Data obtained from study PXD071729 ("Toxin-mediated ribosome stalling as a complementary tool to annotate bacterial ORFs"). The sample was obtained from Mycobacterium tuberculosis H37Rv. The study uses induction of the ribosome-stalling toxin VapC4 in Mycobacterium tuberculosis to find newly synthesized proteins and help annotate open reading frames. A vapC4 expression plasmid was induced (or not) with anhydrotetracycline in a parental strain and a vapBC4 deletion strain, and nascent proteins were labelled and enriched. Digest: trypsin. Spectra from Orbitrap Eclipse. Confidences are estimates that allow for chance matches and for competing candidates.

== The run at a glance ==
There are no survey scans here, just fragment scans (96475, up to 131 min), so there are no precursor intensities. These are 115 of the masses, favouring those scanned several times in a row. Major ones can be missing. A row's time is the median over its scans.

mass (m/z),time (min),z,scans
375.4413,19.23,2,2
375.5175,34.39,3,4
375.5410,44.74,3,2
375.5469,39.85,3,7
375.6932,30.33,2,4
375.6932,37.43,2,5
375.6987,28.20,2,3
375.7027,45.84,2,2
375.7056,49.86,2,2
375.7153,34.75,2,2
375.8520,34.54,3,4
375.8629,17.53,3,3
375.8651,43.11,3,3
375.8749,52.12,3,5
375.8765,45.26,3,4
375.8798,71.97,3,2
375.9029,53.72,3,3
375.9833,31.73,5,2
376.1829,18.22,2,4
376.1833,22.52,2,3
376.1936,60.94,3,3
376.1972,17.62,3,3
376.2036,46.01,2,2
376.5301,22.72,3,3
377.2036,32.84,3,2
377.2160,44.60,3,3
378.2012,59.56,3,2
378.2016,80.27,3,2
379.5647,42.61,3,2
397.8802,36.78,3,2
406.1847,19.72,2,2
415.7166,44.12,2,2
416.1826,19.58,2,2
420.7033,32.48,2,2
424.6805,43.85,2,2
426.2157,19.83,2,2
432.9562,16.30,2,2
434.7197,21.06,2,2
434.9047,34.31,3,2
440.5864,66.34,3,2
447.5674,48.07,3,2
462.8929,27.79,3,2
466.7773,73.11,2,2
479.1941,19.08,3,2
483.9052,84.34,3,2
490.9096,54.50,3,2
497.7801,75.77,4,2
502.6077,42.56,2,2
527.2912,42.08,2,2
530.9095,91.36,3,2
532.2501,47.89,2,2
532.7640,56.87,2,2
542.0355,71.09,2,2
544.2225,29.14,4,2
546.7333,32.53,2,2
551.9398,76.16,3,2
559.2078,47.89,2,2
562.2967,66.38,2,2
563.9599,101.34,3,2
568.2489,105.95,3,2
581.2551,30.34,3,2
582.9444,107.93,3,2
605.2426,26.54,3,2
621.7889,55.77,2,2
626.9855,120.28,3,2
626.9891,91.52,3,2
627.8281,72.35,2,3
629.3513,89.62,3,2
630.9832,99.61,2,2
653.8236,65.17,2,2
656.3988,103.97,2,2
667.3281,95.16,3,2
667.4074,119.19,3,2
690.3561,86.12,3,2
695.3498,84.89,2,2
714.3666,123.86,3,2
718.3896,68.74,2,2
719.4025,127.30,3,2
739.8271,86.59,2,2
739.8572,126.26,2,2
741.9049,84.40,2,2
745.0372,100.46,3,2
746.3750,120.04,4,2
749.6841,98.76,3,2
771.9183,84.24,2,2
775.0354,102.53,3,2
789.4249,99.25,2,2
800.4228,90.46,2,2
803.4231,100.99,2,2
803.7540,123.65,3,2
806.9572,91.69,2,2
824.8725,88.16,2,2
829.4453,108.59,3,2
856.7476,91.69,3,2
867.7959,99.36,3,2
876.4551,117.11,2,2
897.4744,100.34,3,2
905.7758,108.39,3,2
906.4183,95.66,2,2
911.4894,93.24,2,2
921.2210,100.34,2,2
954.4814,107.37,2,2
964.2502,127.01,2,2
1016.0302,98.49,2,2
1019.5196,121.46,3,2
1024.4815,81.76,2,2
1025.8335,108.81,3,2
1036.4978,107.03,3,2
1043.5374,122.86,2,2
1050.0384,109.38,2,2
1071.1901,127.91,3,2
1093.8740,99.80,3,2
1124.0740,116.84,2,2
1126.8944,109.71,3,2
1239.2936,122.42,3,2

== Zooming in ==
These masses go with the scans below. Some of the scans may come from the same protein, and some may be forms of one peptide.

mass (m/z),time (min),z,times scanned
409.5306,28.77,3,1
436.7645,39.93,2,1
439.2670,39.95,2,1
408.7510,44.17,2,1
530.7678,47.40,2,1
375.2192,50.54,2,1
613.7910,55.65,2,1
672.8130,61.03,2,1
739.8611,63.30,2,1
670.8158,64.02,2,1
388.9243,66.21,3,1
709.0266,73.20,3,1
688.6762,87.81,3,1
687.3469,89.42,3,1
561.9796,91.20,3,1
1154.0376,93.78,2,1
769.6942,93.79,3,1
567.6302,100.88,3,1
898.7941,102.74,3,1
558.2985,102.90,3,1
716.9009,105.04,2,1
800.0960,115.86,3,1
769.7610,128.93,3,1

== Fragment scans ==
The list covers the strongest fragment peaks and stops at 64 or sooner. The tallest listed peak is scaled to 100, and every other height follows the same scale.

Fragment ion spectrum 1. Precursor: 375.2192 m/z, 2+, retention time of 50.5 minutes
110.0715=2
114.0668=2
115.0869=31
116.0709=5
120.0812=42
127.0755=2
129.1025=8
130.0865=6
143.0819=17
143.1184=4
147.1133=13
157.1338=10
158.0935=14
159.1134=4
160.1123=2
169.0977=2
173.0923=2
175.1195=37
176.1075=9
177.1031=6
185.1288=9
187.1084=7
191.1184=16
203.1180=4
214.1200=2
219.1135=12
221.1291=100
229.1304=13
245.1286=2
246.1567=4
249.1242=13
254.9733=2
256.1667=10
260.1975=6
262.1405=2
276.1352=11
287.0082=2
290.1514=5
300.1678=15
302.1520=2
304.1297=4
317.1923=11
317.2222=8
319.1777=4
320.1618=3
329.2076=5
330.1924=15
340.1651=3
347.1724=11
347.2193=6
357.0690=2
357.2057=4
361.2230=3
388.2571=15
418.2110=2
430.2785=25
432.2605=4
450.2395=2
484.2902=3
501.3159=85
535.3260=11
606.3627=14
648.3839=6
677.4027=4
Annotation: 115.0869 (int(AA-CO)) | 120.0812 (immonium F) | 143.0819 (int(AA)) | 157.1338 (int(AI-CO)) | 158.0935 (y1-NH3) | 175.1195 (y1) | 185.1288 (int(AI)) | 191.1184 (int(FA-CO)) | 219.1135 (int(FA)) | 221.1291 (a2) | 229.1304 (y2-NH3) | 246.1567 (y2) | 249.1242 (b2) | 256.1667 (int(AIA)) | 300.1678 (y3-NH3) | 302.1520 (b3-H2O) | 317.1923 (y3) | 320.1618 (b3) | 430.2785 (y4) | 484.2902 (y5-NH3) | 501.3159 (y5) | 648.3839 (y6)
Candidate sequences: {"TFAIAAR": 0.99}

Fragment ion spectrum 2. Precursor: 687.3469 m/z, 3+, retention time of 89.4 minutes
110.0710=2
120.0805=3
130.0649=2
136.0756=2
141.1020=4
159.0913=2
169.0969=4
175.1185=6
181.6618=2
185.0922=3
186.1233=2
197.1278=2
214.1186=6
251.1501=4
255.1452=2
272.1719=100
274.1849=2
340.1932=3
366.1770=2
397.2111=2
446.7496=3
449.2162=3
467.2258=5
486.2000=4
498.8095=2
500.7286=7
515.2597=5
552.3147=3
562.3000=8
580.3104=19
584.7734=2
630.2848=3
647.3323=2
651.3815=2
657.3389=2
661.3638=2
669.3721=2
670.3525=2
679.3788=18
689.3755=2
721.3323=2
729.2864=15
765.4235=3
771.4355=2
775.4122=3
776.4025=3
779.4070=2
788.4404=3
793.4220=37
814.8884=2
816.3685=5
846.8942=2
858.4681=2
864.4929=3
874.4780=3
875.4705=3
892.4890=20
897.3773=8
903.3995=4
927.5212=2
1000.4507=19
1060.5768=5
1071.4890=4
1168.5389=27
Annotation: 110.0710 (immonium H) | 141.1020 (int(PA-CO)) | 159.0913 (immonium W) | 169.0969 (int(PA)) | 175.1185 (y1) | 185.0922 (int(PS)) | 186.1233 (int(VN-CO)) | 197.1278 (int(VP)) | 214.1186 (int(VN)) | 251.1501 (b2) | 255.1452 (y2-NH3) | 272.1719 (y2) | 340.1932 (b6++) | 366.1770 (b3) | 397.2111 (b7++) | 446.7496 (b8++) | 449.2162 (b4-H2O) | 467.2258 (b4) | 486.2000 (int(PSWD)) | 500.7286 (y9++) | 515.2597 (y5) | 552.3147 (a5) | 562.3000 (b5-H2O) | 580.3104 (b5) | 584.7734 (y11++) | 630.2848 (y6) | 651.3815 (a6) | 661.3638 (b6-H2O) | 679.3788 (b6) | 765.4235 (a7) | 775.4122 (b7-H2O) | 776.4025 (b7-NH3) | 793.4220 (b7) | 816.3685 (y7) | 864.4929 (a8) | 874.4780 (b8-H2O) | 875.4705 (b8-NH3) | 892.4890 (b8) | 903.3995 (y8) | 1000.4507 (y9) | 1060.5768 (b10) | 1071.4890 (y10) | 1168.5389 (y11)
Candidate sequences: {"HLDTIVNVPAPSWDAGDPR": 0.99}

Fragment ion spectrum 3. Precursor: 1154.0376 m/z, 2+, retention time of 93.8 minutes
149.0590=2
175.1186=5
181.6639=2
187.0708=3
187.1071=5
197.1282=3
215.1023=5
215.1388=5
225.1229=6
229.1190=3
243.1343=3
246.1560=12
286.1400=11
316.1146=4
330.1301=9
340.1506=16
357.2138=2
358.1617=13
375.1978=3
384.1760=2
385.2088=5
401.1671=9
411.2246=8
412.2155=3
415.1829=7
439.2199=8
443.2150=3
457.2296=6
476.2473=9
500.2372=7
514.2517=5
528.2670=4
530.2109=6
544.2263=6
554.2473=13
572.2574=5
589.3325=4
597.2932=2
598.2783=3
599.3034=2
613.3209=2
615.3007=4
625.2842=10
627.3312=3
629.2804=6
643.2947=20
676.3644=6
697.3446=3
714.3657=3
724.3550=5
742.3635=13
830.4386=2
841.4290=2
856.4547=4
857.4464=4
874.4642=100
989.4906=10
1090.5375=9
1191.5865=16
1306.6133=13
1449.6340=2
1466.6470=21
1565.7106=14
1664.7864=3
Annotation: 175.1186 (y1) | 187.0708 (int(DA)) | 187.1071 (int(DV-CO)) | 215.1023 (int(DV)) | 215.1388 (a2) | 225.1229 (b2-H2O) | 229.1190 (int(LD)) | 243.1343 (b2) | 246.1560 (y2) | 286.1400 (int(VDA)) | 330.1301 (int(DVD)) | 340.1506 (b3-H2O) | 358.1617 (b3) | 375.1978 (y3) | 385.2088 (int(VDAV)) | 401.1671 (int(DVDA)) | 415.1829 (int(TTDP)) | 439.2199 (b4-H2O) | 443.2150 (int(LDVD)) | 457.2296 (b4) | 476.2473 (y4) | 554.2473 (b5-H2O) | 572.2574 (b5) | 589.3325 (y5) | 615.3007 (a6) | 625.2842 (b6-H2O) | 643.2947 (b6) | 676.3644 (y6) | 714.3657 (a7) | 724.3550 (b7-H2O) | 742.3635 (b7) | 841.4290 (b8) | 856.4547 (y8-H2O) | 874.4642 (y8) | 989.4906 (y9) | 1090.5375 (y10) | 1191.5865 (y11) | 1306.6133 (y12) | 1466.6470 (y13) | 1565.7106 (y14) | 1664.7864 (y15)
Candidate sequences: {"ELDVDAVVC(+57.02)DTTDPTSLTEAR": 0.99}

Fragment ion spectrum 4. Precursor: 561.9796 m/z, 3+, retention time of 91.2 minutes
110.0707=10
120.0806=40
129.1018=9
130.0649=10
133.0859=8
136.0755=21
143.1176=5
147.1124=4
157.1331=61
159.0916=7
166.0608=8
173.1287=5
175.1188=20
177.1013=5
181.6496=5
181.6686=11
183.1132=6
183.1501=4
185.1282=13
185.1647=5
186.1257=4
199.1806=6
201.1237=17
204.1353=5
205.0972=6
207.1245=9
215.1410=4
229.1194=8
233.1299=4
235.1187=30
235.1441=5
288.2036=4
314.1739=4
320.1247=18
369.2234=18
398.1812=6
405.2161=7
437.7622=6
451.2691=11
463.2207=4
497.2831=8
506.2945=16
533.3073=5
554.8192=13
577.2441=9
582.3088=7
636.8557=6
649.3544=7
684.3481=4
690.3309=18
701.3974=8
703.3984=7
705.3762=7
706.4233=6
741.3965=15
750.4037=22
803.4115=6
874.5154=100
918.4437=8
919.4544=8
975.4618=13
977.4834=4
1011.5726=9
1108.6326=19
Annotation: 110.0707 (immonium H) | 120.0806 (immonium F) | 136.0755 (immonium Y) | 157.1331 (a2) | 173.1287 (int(TV-CO)) | 175.1188 (y1) | 183.1132 (int(TV-H2O)) | 185.1282 (b2) | 201.1237 (int(TV)) | 207.1245 (int(PH-CO)) | 229.1194 (int(EV)) | 235.1187 (int(PH)) | 314.1739 (b3) | 398.1812 (int(YPH)) | 437.7622 (y8++) | 497.2831 (y9-H2O++) | 506.2945 (y9++) | 554.8192 (y10++) | 706.4233 (y6) | 741.3965 (y13-H2O++) | 750.4037 (y13++) | 874.5154 (y8) | 1011.5726 (y9) | 1108.6326 (y10)
Candidate sequences: {"AIEVYPHPATVALFR": 0.99}

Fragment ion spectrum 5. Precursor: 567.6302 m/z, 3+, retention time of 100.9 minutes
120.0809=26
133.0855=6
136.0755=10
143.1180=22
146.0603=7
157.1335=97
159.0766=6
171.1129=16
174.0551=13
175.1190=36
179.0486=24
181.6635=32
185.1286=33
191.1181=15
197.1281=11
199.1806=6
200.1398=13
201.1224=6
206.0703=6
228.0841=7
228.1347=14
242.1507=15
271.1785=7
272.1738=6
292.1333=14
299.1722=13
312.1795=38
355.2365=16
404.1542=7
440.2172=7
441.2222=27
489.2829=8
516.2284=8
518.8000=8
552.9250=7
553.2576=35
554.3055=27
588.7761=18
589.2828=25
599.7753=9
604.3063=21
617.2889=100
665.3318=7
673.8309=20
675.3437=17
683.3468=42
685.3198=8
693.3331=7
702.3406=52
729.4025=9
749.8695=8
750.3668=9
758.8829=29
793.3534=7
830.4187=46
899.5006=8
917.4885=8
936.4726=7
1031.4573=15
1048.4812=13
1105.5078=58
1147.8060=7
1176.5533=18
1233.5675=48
Annotation: 120.0809 (immonium F) | 143.1180 (int(LG-CO)) | 157.1335 (a2) | 171.1129 (int(LG)) | 175.1190 (y1) | 185.1286 (b2) | 228.1347 (int(GIG)) | 242.1507 (int(IGA)) | 299.1722 (int(GIGA)) | 312.1795 (y2) | 355.2365 (b4) | 404.1542 (int(GAGW(+31.99))) | 441.2222 (y3) | 516.2284 (y7-NH3++) | 553.2576 (y8++) | 554.3055 (y4) | 588.7761 (y9++) | 589.2828 (y9++ iso1) | 617.2889 (y10++) | 665.3318 (y5-H2O) | 673.8309 (y11++) | 683.3468 (y5) | 693.3331 (y12-H2O++) | 702.3406 (y12++) | 749.8695 (y13-H2O++) | 750.3668 (y13-NH3++) | 758.8829 (y13++) | 830.4187 (y6) | 1031.4573 (y7-NH3) | 1048.4812 (y7) | 1105.5078 (y8) | 1176.5533 (y9) | 1233.5675 (y10)
Candidate sequences: {"AILGIGAGW(+31.99)FELEHR": 0.90}

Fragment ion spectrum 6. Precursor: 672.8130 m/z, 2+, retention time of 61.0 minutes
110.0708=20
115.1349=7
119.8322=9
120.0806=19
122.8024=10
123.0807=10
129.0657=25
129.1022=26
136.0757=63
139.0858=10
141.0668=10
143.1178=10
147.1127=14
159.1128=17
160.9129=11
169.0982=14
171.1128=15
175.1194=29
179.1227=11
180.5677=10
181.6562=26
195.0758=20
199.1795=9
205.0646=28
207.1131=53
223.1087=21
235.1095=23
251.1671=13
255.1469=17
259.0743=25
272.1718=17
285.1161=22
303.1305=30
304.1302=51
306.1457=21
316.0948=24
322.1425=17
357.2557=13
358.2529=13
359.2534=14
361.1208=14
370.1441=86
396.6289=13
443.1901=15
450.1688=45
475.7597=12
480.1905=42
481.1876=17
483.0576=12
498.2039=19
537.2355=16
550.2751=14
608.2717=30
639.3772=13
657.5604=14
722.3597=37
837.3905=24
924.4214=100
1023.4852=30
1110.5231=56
Annotation: 136.0757 (immonium Y) | 175.1194 (y1) | 207.1131 (a2) | 235.1095 (b2) | 304.1302 (b3-H2O) | 322.1425 (b3) | 550.2751 (y4) | 722.3597 (y6) | 837.3905 (y7) | 924.4214 (y8) | 1023.4852 (y9) | 1110.5231 (y10)
Candidate sequences: {"AYSVSDTANAW(+3.99)R": 0.85}

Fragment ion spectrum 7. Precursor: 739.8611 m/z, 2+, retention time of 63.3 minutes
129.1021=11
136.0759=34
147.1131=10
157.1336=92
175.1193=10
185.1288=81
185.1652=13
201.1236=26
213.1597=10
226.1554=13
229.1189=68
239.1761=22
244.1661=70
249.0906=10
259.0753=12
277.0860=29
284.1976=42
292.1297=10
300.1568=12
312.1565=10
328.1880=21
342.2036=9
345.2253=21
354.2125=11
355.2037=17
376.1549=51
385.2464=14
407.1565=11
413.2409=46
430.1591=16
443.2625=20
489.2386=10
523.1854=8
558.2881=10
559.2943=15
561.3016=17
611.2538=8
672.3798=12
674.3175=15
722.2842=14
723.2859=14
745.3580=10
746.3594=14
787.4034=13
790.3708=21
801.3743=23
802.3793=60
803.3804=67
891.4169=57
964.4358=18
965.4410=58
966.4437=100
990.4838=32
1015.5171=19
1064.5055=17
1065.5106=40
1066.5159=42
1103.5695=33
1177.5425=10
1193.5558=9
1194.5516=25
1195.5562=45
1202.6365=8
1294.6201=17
Annotation: 175.1193 (y1) | 249.0906 (a2) | 259.0753 (b2-H2O) | 277.0860 (b2) | 312.1565 (b3-CH4SO) | 345.2253 (y3) | 376.1549 (b3) | 489.2386 (b4) | 561.3016 (y5) | 790.3708 (y8) | 891.4169 (y9) | 990.4838 (y10) | 1103.5695 (y11) | 1202.6365 (y12)
Candidate sequences: {"M(+15.99)EVLVTGGDTDLGR": 0.99}
Looks chimeric with: ALVEVYGADDAQPK (2+), giving 147.1131 (y1) | 185.1288 (b2) | 244.1661 (y2) | 284.1976 (b3) | 413.2409 (b4) | 443.2625 (y4) | 558.2881 (y5) | 801.3743 (y8) | 964.4358 (y9)

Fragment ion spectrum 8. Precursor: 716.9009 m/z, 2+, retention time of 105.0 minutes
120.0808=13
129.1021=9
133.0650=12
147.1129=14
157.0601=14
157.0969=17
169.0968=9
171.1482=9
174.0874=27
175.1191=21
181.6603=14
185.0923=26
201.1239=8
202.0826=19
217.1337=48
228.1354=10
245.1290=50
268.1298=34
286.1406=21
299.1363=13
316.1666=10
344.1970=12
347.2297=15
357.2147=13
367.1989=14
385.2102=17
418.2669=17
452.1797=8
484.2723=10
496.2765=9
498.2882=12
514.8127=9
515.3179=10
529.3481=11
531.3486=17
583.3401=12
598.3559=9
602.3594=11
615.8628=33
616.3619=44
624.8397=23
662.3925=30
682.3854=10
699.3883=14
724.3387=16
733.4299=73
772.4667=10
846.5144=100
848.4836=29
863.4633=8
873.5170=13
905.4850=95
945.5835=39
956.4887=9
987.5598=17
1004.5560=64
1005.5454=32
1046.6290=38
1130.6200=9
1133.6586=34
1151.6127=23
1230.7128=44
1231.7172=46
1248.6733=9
Annotation: 120.0808 (immonium F) | 175.1191 (y1) | 529.3481 (y5) | 624.8397 (y12++) | 905.4850 (y9) | 1004.5560 (y10) | 1151.6127 (y11) | 1248.6733 (y12)
Candidate sequences: {"LAPFVGGFDLAAVR": 0.90}
Looks chimeric with: NSPSTVLAMLATVK (2+), giving 147.1129 (y1) | 202.0826 (b2) | 299.1363 (b3) | 347.2297 (y3) | 418.2669 (y4) | 531.3486 (y5) | 662.3925 (y6) | 733.4299 (y7) | 846.5144 (y8) | 945.5835 (y9) | 1046.6290 (y10) | 1133.6586 (y11) | 1230.7128 (y12)

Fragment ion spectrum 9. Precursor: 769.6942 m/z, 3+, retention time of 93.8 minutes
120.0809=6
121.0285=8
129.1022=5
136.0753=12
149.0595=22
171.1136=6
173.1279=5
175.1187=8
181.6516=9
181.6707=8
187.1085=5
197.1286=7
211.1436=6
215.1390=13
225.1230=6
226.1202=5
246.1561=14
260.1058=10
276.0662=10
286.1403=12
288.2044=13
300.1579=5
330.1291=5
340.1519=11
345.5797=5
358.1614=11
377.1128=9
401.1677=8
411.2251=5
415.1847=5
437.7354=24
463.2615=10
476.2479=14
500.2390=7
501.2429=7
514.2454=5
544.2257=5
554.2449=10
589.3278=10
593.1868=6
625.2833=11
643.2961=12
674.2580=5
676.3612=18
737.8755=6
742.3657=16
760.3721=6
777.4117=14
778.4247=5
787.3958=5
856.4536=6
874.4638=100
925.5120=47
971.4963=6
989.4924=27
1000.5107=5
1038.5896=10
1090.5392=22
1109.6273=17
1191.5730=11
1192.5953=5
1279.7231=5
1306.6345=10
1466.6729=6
Same neutral mass as scan 3, at another charge and at about the same time. The peaks in common include that scan's y1, y2, y4, y5, y6, y8, y9 and y10.
Annotation: 171.1136 (int(AV)) | 175.1187 (y1) | 215.1390 (a2) | 225.1230 (b2-H2O) | 246.1561 (y2) | 260.1058 (int(VC(+57.02))) | 276.0662 (int(C(+57.02)D)) | 286.1403 (int(VDA)) | 330.1291 (int(DVD)) | 340.1519 (b3-H2O) | 358.1614 (b3) | 377.1128 (int(C(+57.02)DT)) | 401.1677 (int(DVDA)) | 415.1847 (int(TTDP)) | 437.7354 (y8++) | 476.2479 (y4) | 554.2449 (b5-H2O) | 589.3278 (y5) | 625.2833 (b6-H2O) | 643.2961 (b6) | 676.3612 (y6) | 742.3657 (b7) | 777.4117 (y7) | 856.4536 (y8-H2O) | 874.4638 (y8) | 989.4924 (y9) | 1090.5392 (y10)
Candidate sequences: {"ELDVDAVVC(+57.02)DTTDPTSLTEAR": 0.99}

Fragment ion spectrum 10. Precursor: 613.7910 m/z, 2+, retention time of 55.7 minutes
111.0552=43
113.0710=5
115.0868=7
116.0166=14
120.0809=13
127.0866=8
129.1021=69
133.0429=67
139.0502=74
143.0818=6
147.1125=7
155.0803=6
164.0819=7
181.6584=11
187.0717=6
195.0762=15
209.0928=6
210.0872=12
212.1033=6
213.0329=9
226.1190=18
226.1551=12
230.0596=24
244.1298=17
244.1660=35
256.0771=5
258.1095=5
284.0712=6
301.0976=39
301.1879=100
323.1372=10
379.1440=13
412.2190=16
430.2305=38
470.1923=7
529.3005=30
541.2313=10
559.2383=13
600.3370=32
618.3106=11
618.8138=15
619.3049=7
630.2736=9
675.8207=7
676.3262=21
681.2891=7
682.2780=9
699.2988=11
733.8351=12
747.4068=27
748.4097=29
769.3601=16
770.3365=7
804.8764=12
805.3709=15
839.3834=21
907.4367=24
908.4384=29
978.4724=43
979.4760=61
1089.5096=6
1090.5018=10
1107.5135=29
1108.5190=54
Annotation: 541.2313 (b6-H2O) | 559.2383 (b6) | 630.2736 (b7)
Candidate sequences: {"LGDSGEADVHAR": 0.60}

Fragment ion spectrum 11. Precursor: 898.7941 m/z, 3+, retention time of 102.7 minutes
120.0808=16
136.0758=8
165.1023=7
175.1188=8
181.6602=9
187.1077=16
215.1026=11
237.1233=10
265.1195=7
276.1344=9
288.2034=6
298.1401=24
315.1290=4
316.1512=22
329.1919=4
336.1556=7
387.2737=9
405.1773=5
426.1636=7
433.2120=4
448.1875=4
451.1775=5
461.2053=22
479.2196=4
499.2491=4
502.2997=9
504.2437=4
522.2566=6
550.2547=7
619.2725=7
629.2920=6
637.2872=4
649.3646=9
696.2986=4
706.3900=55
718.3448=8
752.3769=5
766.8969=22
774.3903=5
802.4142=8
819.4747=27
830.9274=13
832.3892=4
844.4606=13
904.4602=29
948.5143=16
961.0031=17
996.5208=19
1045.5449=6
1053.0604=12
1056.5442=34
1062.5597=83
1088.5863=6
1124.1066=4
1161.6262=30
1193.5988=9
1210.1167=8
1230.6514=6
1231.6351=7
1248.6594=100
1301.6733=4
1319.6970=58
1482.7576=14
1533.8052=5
Annotation: 120.0808 (immonium F) | 175.1188 (y1) | 276.1344 (b2) | 315.1290 (int(GDAA)) | 448.1875 (b4) | 766.8969 (y16++) | 774.3903 (b8) | 802.4142 (y17++) | 830.9274 (y18++) | 844.4606 (y10) | 904.4602 (y19++) | 961.0031 (y20++) | 996.5208 (y21++) | 1053.0604 (y22++) | 1056.5442 (y12) | 1088.5863 (y23++) | 1124.1066 (y24++) | 1193.5988 (y13) | 1210.1167 (y26++)
Candidate sequences: {"FQGDAALAIFGAPIEHPDGAGAALSAAR": 0.99}
Looks chimeric with: DVTYASVNEIGFDVLR (2+), giving 215.1026 (b2) | 288.2034 (y2) | 316.1512 (b3) | 387.2737 (y3) | 502.2997 (y4) | 550.2547 (b5) | 637.2872 (b6) | 649.3646 (y5) | 706.3900 (y6) | 819.4747 (y7) | 948.5143 (y8) | 1062.5597 (y9) | 1161.6262 (y10) | 1248.6594 (y11) | 1319.6970 (y12) | 1482.7576 (y13)

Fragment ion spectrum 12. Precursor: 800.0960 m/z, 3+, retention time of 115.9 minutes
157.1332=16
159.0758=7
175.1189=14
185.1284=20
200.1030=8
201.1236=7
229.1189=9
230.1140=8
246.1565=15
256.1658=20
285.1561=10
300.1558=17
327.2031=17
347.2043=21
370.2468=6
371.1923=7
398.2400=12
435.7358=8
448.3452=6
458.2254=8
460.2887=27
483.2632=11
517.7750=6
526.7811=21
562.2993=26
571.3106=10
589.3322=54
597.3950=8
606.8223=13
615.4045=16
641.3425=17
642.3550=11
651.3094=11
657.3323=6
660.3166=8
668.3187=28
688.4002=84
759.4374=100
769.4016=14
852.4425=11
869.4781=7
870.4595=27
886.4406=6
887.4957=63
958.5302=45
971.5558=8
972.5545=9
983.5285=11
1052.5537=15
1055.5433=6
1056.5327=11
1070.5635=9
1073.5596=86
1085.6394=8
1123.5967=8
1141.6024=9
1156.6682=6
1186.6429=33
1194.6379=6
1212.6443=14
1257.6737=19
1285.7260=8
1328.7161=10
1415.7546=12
Annotation: 200.1030 (y4-NH3++) | 285.1561 (b3) | 370.2468 (a4) | 371.1923 (y7++) | 398.2400 (b4) | 526.7811 (b10-H2O++) | 562.2993 (b11-H2O++) | 571.3106 (b11++) | 983.5285 (b19-NH3++) | 1052.5537 (b10-H2O) | 1055.5433 (y10-NH3) | 1070.5635 (b10) | 1123.5967 (b11-H2O) | 1141.6024 (b11) | 1257.6737 (y12) | 1328.7161 (y13)
Candidate sequences: {"AVNLSC(+57.02)VRAVAQGIFAEPVGSRP": 0.50}

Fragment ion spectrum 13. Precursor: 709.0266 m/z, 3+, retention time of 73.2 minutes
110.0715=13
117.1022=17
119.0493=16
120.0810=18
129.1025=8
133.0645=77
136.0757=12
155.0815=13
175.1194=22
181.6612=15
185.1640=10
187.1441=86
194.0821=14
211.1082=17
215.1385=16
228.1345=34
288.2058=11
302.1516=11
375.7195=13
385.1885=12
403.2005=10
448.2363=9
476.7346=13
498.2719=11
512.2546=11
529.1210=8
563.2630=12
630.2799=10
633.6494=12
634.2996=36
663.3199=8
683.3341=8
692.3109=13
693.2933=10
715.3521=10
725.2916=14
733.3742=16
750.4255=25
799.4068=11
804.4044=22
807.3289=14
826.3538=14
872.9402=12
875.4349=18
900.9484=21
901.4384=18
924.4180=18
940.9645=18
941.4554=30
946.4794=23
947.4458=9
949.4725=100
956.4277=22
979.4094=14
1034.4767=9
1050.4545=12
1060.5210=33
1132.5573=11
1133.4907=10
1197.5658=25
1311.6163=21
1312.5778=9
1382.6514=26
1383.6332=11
Annotation: 110.0715 (immonium H) | 120.0810 (immonium F) | 155.0815 (int(PG)) | 175.1194 (y1) | 187.1441 (int(TI-CO)) | 211.1082 (b2-NH3) | 215.1385 (int(TI)) | 228.1345 (b2) | 302.1516 (int(PGF)) | 403.2005 (int(PGFT)) | 448.2363 (y3) | 512.2546 (b5-NH3) | 634.2996 (y5) | 715.3521 (y6-H2O) | 733.3742 (y6) | 804.4044 (y7) | 875.4349 (y8) | 900.9484 (y17++) | 940.9645 (y18-NH3++) | 946.4794 (y9) | 949.4725 (y18++) | 1060.5210 (y10) | 1197.5658 (y11) | 1311.6163 (y12) | 1382.6514 (y13)
Candidate sequences: {"VQPGFTIANHNAAAVGEIC(+57.02)R": 0.99}

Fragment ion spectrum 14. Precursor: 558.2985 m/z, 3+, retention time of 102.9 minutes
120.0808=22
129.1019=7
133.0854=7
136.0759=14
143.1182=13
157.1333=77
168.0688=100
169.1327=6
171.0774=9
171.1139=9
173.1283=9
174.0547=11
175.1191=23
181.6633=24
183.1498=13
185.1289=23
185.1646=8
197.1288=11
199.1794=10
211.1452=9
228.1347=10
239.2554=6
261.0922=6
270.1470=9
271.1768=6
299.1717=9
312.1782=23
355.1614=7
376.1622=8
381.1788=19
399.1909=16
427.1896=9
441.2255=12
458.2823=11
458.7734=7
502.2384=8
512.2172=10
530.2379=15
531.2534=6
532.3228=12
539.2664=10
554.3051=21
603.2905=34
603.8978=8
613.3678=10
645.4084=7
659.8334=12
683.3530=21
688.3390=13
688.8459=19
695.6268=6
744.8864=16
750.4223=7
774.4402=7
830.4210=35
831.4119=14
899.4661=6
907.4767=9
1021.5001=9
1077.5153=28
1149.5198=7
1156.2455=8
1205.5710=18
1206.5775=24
Relative to scan 5, the neutral mass is about 28.00 Da lighter. The peaks in common include that scan's b2, y1, y2, y3, y4, y5 and y6. Shifted by that mass, divided by the ion's charge: that scan's y8 to 1077.5153, y8++ to 539.2664, y10 to 1205.5710, y10++ to 603.2905, y11++ to 659.8334.
Annotation: 120.0808 (immonium F) | 143.1182 (int(LG-CO)) | 157.1333 (a2) | 171.1139 (int(LG)) | 175.1191 (y1) | 185.1289 (b2) | 228.1347 (int(GIG)) | 299.1717 (int(GIGA)) | 312.1782 (y2) | 376.1622 (int(GAGW(+3.99))) | 441.2255 (y3) | 502.2384 (y7-NH3++) | 539.2664 (y8++) | 554.3051 (y4) | 603.2905 (y10++) | 659.8334 (y11++) | 683.3530 (y5) | 688.3390 (y12++) | 688.8459 (y12++ iso1) | 744.8864 (y13++) | 830.4210 (y6) | 1077.5153 (y8) | 1205.5710 (y10) | 1206.5775 (y10 iso1)
Candidate sequences: {"AILGIGAGW(+3.99)FELEHR": 0.90}

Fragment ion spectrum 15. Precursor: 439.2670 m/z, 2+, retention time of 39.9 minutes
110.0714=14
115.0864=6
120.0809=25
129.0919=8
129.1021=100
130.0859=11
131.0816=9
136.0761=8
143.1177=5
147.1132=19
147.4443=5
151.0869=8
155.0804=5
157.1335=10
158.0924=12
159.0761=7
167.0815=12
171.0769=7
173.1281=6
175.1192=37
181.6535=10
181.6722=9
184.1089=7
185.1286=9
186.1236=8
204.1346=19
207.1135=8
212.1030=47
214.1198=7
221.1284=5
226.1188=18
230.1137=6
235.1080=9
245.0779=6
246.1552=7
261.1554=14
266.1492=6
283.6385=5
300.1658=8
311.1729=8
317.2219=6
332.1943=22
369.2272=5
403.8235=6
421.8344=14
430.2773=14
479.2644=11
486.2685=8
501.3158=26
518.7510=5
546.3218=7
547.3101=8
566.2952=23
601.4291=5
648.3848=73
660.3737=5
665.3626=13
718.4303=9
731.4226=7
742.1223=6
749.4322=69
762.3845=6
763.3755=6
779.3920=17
Against scan 1, the neutral mass is about 128.10 Da heavier. Shared peaks include that scan's y1, y2, y4, y5 and y6.
Annotation: 120.0809 (immonium F) | 158.0924 (y1-NH3) | 175.1192 (y1) | 246.1552 (y2) | 300.1658 (y3-NH3) | 430.2773 (y4) | 501.3158 (y5) | 648.3848 (y6) | 731.4226 (y7-H2O) | 749.4322 (y7)
Candidate sequences: {"KTFAIAAR": 0.99}

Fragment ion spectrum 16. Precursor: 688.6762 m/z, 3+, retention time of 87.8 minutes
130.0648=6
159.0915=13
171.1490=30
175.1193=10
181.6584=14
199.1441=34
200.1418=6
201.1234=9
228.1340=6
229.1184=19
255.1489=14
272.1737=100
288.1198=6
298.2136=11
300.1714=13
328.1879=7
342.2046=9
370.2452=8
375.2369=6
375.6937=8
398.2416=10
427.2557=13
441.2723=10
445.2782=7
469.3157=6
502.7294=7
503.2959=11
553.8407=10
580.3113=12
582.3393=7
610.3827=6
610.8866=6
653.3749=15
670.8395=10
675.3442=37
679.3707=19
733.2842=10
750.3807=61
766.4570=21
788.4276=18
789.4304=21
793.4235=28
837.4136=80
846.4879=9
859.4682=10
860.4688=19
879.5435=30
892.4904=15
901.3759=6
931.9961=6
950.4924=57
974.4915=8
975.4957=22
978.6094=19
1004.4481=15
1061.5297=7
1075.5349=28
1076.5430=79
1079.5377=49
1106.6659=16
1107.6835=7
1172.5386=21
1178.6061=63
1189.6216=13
Annotation: 159.0915 (immonium W) | 175.1193 (y1) | 255.1489 (y2-NH3) | 272.1737 (y2) | 502.7294 (y9++) | 580.3113 (b5) | 679.3707 (b6) | 793.4235 (b7) | 892.4904 (b8) | 1004.4481 (y9) | 1172.5386 (y11)
Candidate sequences: {"HLDTIVNVPAPSW(+3.99)DAGDPR": 0.35}

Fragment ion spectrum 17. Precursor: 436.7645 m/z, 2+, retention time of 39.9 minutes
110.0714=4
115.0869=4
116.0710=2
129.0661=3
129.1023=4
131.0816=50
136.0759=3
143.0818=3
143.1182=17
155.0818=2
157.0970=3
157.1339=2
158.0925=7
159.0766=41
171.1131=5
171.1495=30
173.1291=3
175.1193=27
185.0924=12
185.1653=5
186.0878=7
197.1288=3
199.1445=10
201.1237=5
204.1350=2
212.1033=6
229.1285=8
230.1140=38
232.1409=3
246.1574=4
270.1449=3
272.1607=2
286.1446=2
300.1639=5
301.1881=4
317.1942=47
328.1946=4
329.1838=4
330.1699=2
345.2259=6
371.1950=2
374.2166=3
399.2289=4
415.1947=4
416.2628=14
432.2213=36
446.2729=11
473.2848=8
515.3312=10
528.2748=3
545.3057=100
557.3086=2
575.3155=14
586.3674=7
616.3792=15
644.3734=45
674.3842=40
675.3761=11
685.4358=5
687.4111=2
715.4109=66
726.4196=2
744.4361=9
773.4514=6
Annotation: 158.0925 (y1-NH3) | 171.1495 (a2) | 175.1193 (y1) | 199.1445 (b2) | 229.1285 (y2-NH3) | 246.1574 (y2) | 272.1607 (int(TVA)) | 328.1946 (y3-NH3) | 329.1838 (y6-NH3++) | 345.2259 (y3) | 446.2729 (y4) | 557.3086 (y5-H2O) | 575.3155 (y5) | 674.3842 (y6) | 773.4514 (y7)
Candidate sequences: {"VVVETVAR": 0.99}
Looks chimeric with: SAAVLDAAR (2+), giving 159.0766 (b2) | 230.1140 (b3) | 317.1942 (y3) | 432.2213 (y4) | 545.3057 (y5) | 644.3734 (y6) | 715.4109 (y7)

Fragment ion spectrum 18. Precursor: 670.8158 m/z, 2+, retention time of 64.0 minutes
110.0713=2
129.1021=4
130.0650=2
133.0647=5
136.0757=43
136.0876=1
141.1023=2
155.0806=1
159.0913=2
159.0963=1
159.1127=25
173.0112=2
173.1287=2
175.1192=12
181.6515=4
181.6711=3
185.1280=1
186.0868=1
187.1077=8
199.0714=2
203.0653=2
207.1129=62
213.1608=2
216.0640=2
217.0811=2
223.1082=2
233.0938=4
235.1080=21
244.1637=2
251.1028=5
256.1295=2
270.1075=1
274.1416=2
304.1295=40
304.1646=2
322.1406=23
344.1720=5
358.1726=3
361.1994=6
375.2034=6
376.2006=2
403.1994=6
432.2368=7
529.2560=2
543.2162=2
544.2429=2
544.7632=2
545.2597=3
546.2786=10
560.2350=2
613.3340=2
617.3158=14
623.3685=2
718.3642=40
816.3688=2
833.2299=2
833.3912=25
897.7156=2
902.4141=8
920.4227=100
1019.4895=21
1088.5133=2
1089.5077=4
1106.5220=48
Relative to scan 6, this peptide measures about 3.99 Da lighter. Recurring here: that scan's b2, b3 and y1. Shifted by that mass: scan 6's y4 to 546.2786, y6 to 718.3642, y7 to 833.3912, y8 to 920.4227, y9 to 1019.4895.
Annotation: 136.0757 (immonium Y) | 159.0913 (immonium W) | 159.1127 (int(SV-CO)) | 175.1192 (y1) | 186.0868 (int(AN)) | 187.1077 (int(SV)) | 199.0714 (int(DT-H2O)) | 203.0653 (int(SD)) | 207.1129 (a2) | 217.0811 (int(DT)) | 223.1082 (int(YS-CO)) | 233.0938 (int(YS-H2O)) | 235.1080 (b2) | 251.1028 (int(YS)) | 256.1295 (int(SVS-H2O)) | 274.1416 (int(SVS)) | 304.1295 (b3-H2O) | 322.1406 (b3) | 344.1720 (y2-NH3) | 358.1726 (int(TANA)) | 361.1994 (y2) | 403.1994 (b4-H2O) | 432.2368 (y3) | 529.2560 (y4-NH3) | 544.7632 (y10-H2O++) | 546.2786 (y4) | 617.3158 (y5) | 718.3642 (y6) | 816.3688 (y7-NH3) | 833.3912 (y7) | 902.4141 (y8-H2O) | 920.4227 (y8) | 1019.4895 (y9) | 1088.5133 (y10-H2O) | 1106.5220 (y10)
Candidate sequences: {"AYSVSDTANAWR": 0.99}

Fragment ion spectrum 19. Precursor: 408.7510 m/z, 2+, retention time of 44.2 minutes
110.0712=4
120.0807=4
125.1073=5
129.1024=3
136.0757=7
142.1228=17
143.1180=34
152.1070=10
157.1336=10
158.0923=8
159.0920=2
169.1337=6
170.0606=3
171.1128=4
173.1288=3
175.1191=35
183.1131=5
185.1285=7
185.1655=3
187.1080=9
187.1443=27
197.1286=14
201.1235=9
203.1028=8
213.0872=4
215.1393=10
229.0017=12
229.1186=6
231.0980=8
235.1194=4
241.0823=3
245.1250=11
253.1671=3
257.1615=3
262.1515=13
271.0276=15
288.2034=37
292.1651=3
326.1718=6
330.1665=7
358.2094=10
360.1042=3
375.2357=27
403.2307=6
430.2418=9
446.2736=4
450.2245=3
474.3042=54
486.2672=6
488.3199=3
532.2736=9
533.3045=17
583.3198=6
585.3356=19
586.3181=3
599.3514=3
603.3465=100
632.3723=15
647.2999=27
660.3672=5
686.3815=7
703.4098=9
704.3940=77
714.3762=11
Annotation: 157.1336 (a2) | 158.0923 (y1-NH3) | 175.1191 (y1) | 185.1285 (b2) | 257.1615 (y2-NH3) | 446.2736 (y4) | 533.3045 (y5) | 632.3723 (y6) | 686.3815 (y7-NH3) | 703.4098 (y7)
Candidate sequences: {"LAVSTAVR": 0.55, "IGLSATVR": 0.35}
The fragments do not clearly separate these candidates.
Looks chimeric with: LTEVLSR (2+), giving 215.1393 (b2) | 262.1515 (y2) | 375.2357 (y3) | 474.3042 (y4) | 603.3465 (y5) | 704.3940 (y6)

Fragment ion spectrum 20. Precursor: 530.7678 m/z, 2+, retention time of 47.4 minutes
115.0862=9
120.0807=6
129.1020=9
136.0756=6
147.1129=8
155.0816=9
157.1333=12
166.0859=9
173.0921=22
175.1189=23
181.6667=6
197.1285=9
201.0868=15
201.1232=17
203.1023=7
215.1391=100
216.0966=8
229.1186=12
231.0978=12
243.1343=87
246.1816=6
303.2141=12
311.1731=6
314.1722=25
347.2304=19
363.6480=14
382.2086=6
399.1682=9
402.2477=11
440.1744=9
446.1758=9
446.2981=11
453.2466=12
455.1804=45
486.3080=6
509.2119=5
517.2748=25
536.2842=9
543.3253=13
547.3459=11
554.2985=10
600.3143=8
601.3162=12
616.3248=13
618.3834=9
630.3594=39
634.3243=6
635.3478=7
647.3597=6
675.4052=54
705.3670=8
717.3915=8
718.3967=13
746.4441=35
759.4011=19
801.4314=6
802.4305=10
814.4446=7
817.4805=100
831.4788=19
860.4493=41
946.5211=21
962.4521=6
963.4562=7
Annotation: 173.0921 (a2) | 175.1189 (y1) | 201.0868 (b2) | 402.2477 (y3) | 517.2748 (y4) | 630.3594 (y5) | 759.4011 (y6) | 860.4493 (y7)
Candidate sequences: {"AETEIDNLR": 0.99}
Looks chimeric with: LEAAGATVTVK (2+), giving 147.1129 (y1) | 243.1343 (b2) | 246.1816 (y2) | 314.1722 (b3) | 347.2304 (y3) | 446.2981 (y4) | 547.3459 (y5) | 618.3834 (y6) | 675.4052 (y7) | 746.4441 (y8) | 817.4805 (y9) | 946.5211 (y10)

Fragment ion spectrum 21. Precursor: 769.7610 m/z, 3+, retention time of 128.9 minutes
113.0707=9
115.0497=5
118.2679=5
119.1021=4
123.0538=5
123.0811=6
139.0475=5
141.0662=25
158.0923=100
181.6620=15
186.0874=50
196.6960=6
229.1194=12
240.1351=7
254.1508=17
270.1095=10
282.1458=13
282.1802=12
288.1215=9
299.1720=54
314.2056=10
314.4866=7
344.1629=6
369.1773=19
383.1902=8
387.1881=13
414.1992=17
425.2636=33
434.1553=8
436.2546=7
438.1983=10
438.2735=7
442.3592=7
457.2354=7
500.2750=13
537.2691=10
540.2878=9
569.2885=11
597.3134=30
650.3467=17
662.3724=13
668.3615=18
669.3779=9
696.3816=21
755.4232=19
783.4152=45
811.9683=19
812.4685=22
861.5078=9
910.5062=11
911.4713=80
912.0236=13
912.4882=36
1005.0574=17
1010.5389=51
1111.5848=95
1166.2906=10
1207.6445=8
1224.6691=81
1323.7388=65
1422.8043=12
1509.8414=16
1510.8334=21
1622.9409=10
Annotation: 158.0923 (a2) | 186.0874 (b2) | 229.1194 (int(LD)) | 270.1095 (int(DAT-H2O)) | 282.1458 (b3-NH3) | 288.1215 (int(DAT)) | 299.1720 (b3) | 314.2056 (int(TVL)) | 387.1881 (int(DATV)) | 414.1992 (b4) | 425.2636 (y3) | 540.2878 (y4) | 597.3134 (y5) | 662.3724 (y12++) | 696.3816 (y6) | 755.4232 (y14++) | 783.4152 (y7) | 811.9683 (y15++) | 812.4685 (y15++ iso1) | 861.5078 (y16++) | 911.4713 (y8) | 912.0236 (y17++) | 1005.0574 (y19++) | 1010.5389 (y9) | 1111.5848 (y10) | 1207.6445 (y11-NH3) | 1224.6691 (y11) | 1323.7388 (y12) | 1422.8043 (y13) | 1509.8414 (y14) | 1510.8334 (y14 iso1) | 1622.9409 (y15)
Candidate sequences: {"NALDATVLSVVLTVQSVGDHLR": 0.99}

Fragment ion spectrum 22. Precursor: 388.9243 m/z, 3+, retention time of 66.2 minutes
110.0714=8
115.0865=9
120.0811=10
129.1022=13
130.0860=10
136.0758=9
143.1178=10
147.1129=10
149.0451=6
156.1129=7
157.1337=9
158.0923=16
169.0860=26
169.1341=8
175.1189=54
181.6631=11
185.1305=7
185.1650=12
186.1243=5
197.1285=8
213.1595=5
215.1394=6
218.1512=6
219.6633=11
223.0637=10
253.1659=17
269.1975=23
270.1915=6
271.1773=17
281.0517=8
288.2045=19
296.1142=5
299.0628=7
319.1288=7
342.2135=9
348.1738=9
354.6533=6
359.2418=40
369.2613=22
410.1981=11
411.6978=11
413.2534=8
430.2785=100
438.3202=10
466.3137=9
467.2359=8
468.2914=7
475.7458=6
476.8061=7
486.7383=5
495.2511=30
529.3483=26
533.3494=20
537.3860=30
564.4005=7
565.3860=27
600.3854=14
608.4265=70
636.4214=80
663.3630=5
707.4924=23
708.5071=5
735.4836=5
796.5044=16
Annotation: 158.0923 (y1-NH3) | 169.1341 (int(PV-CO)) | 175.1189 (y1) | 185.1305 (b3++) | 185.1650 (a2) | 197.1285 (int(PV)) | 213.1595 (b2) | 270.1915 (y2-H2O) | 271.1773 (y2-NH3) | 288.2045 (y2) | 342.2135 (y3-NH3) | 359.2418 (y3) | 369.2613 (b3) | 413.2534 (y4-NH3) | 430.2785 (y4) | 438.3202 (a4) | 466.3137 (b4) | 468.2914 (y9-NH3++) | 476.8061 (y9++) | 529.3483 (y5) | 533.3494 (y10++) | 537.3860 (a5) | 565.3860 (b5) | 600.3854 (y6) | 608.4265 (a6) | 636.4214 (b6) | 707.4924 (a7) | 735.4836 (b7) | 796.5044 (y8)
Candidate sequences: {"VLRPVAVAALR": 0.99}

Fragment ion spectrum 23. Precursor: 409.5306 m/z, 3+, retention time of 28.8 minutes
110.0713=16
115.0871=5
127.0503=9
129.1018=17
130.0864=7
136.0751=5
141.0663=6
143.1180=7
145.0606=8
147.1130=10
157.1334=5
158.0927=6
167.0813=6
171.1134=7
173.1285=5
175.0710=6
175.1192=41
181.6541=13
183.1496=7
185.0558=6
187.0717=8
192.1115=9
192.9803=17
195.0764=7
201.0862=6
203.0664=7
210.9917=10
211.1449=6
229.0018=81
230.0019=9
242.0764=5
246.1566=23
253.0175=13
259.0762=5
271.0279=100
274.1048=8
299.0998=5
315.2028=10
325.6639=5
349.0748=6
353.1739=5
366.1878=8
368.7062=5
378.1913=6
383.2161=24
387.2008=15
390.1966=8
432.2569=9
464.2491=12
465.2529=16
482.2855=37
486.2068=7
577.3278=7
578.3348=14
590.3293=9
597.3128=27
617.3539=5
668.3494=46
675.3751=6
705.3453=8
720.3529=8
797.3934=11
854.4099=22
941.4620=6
Annotation: 110.0713 (immonium H) | 143.1180 (a2) | 158.0927 (y1-NH3) | 171.1134 (b2) | 175.1192 (y1) | 192.1115 (y3++) | 246.1566 (y2) | 274.1048 (int(SGE)) | 366.1878 (y3-NH3) | 383.2161 (y3) | 390.1966 (y7-H2O++) | 482.2855 (y4) | 597.3128 (y5) | 668.3494 (y6) | 797.3934 (y7) | 854.4099 (y8)
Candidate sequences: {"LGDSGEADVHAR": 0.99}

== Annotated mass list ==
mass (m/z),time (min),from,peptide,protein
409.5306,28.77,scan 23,LGDSGEADVHAR,Rv0890c (or a close relative)
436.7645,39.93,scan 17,VVVETVAR,Probable conserved transmembrane protein (I6X7Z3)
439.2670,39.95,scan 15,KTFAIAAR,Oxidoreductase (A0A655I1I2)
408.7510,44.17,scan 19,LAVSTAVR (uncertain),"Rv0890c (or a close relative), if the peptide is right"
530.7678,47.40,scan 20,AETEIDNLR,Rv0890c (or a close relative)
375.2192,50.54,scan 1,TFAIAAR,Oxidoreductase (A0A655I1I2)
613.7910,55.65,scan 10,LGDSGEADVHAR (uncertain),"Rv0890c (or a close relative), if the peptide is right"
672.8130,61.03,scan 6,AYSVSDTANAW(+3.99)R,Oxidoreductase (A0A655I1I2)
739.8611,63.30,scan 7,M(+15.99)EVLVTGGDTDLGR,Oxidoreductase (A0A655I1I2)
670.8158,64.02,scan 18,AYSVSDTANAWR,Oxidoreductase (A0A655I1I2)
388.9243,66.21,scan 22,VLRPVAVAALR,Probable conserved transmembrane protein (I6X7Z3)
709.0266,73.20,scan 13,VQPGFTIANHNAAAVGEIC(+57.02)R,Rv0890c (or a close relative)
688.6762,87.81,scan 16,HLDTIVNVPAPSW(+3.99)DAGDPR (only a guess),"Oxidoreductase (A0A655I1I2), if the peptide is right"
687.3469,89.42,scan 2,HLDTIVNVPAPSWDAGDPR,Oxidoreductase (A0A655I1I2)
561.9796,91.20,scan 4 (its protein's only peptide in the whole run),AIEVYPHPATVALFR,GTP pyrophosphokinase (I6Y4S9) (rests on one peptide)
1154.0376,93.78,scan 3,ELDVDAVVC(+57.02)DTTDPTSLTEAR,Oxidoreductase (A0A655I1I2)
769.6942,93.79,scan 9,ELDVDAVVC(+57.02)DTTDPTSLTEAR,Oxidoreductase (A0A655I1I2)
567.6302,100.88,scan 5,AILGIGAGW(+31.99)FELEHR,Oxidoreductase (A0A655I1I2)
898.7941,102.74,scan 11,FQGDAALAIFGAPIEHPDGAGAALSAAR,Probable conserved transmembrane protein (I6X7Z3)
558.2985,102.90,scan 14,AILGIGAGW(+3.99)FELEHR,Oxidoreductase (A0A655I1I2)
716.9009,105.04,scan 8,LAPFVGGFDLAAVR,Rv0890c (or a close relative)
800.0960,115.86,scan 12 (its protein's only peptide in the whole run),AVNLSC(+57.02)VRAVAQGIFAEPVGSRP (uncertain),"Uncharacterized protein (A0A0E8W8P6), if the peptide is right (rests on one peptide)"
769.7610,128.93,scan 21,NALDATVLSVVLTVQSVGDHLR,Oxidoreductase (A0A655I1I2)

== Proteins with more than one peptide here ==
- Scans 1, 2, 3, 5, 6, 7, 9, 14, 15, 18 and 21: 8 peptides of Oxidoreductase (rutA_3, A0A655I1I2). These scans cover residues 1-14, 43-63, 69-121, 341-355 and 420-427 of its 540 residues. Scan 16 may belong here too.
- Scans 8, 13, 20 and 23: 4 peptides of Putative HTH-type transcriptional regulator Rv0890c (Rv0890c, P9WMG1). These scans cover residues 151-170, 241-254, 305-316 and 343-351 of its 882 residues. Each could also come from a close relative. Scans 10 and 19 may belong here too.
- Scans 11, 17 and 22: 3 peptides of Probable conserved transmembrane protein (Rv3645, I6X7Z3). These scans cover residues 194-204, 393-400 and 408-435 of its 549 residues.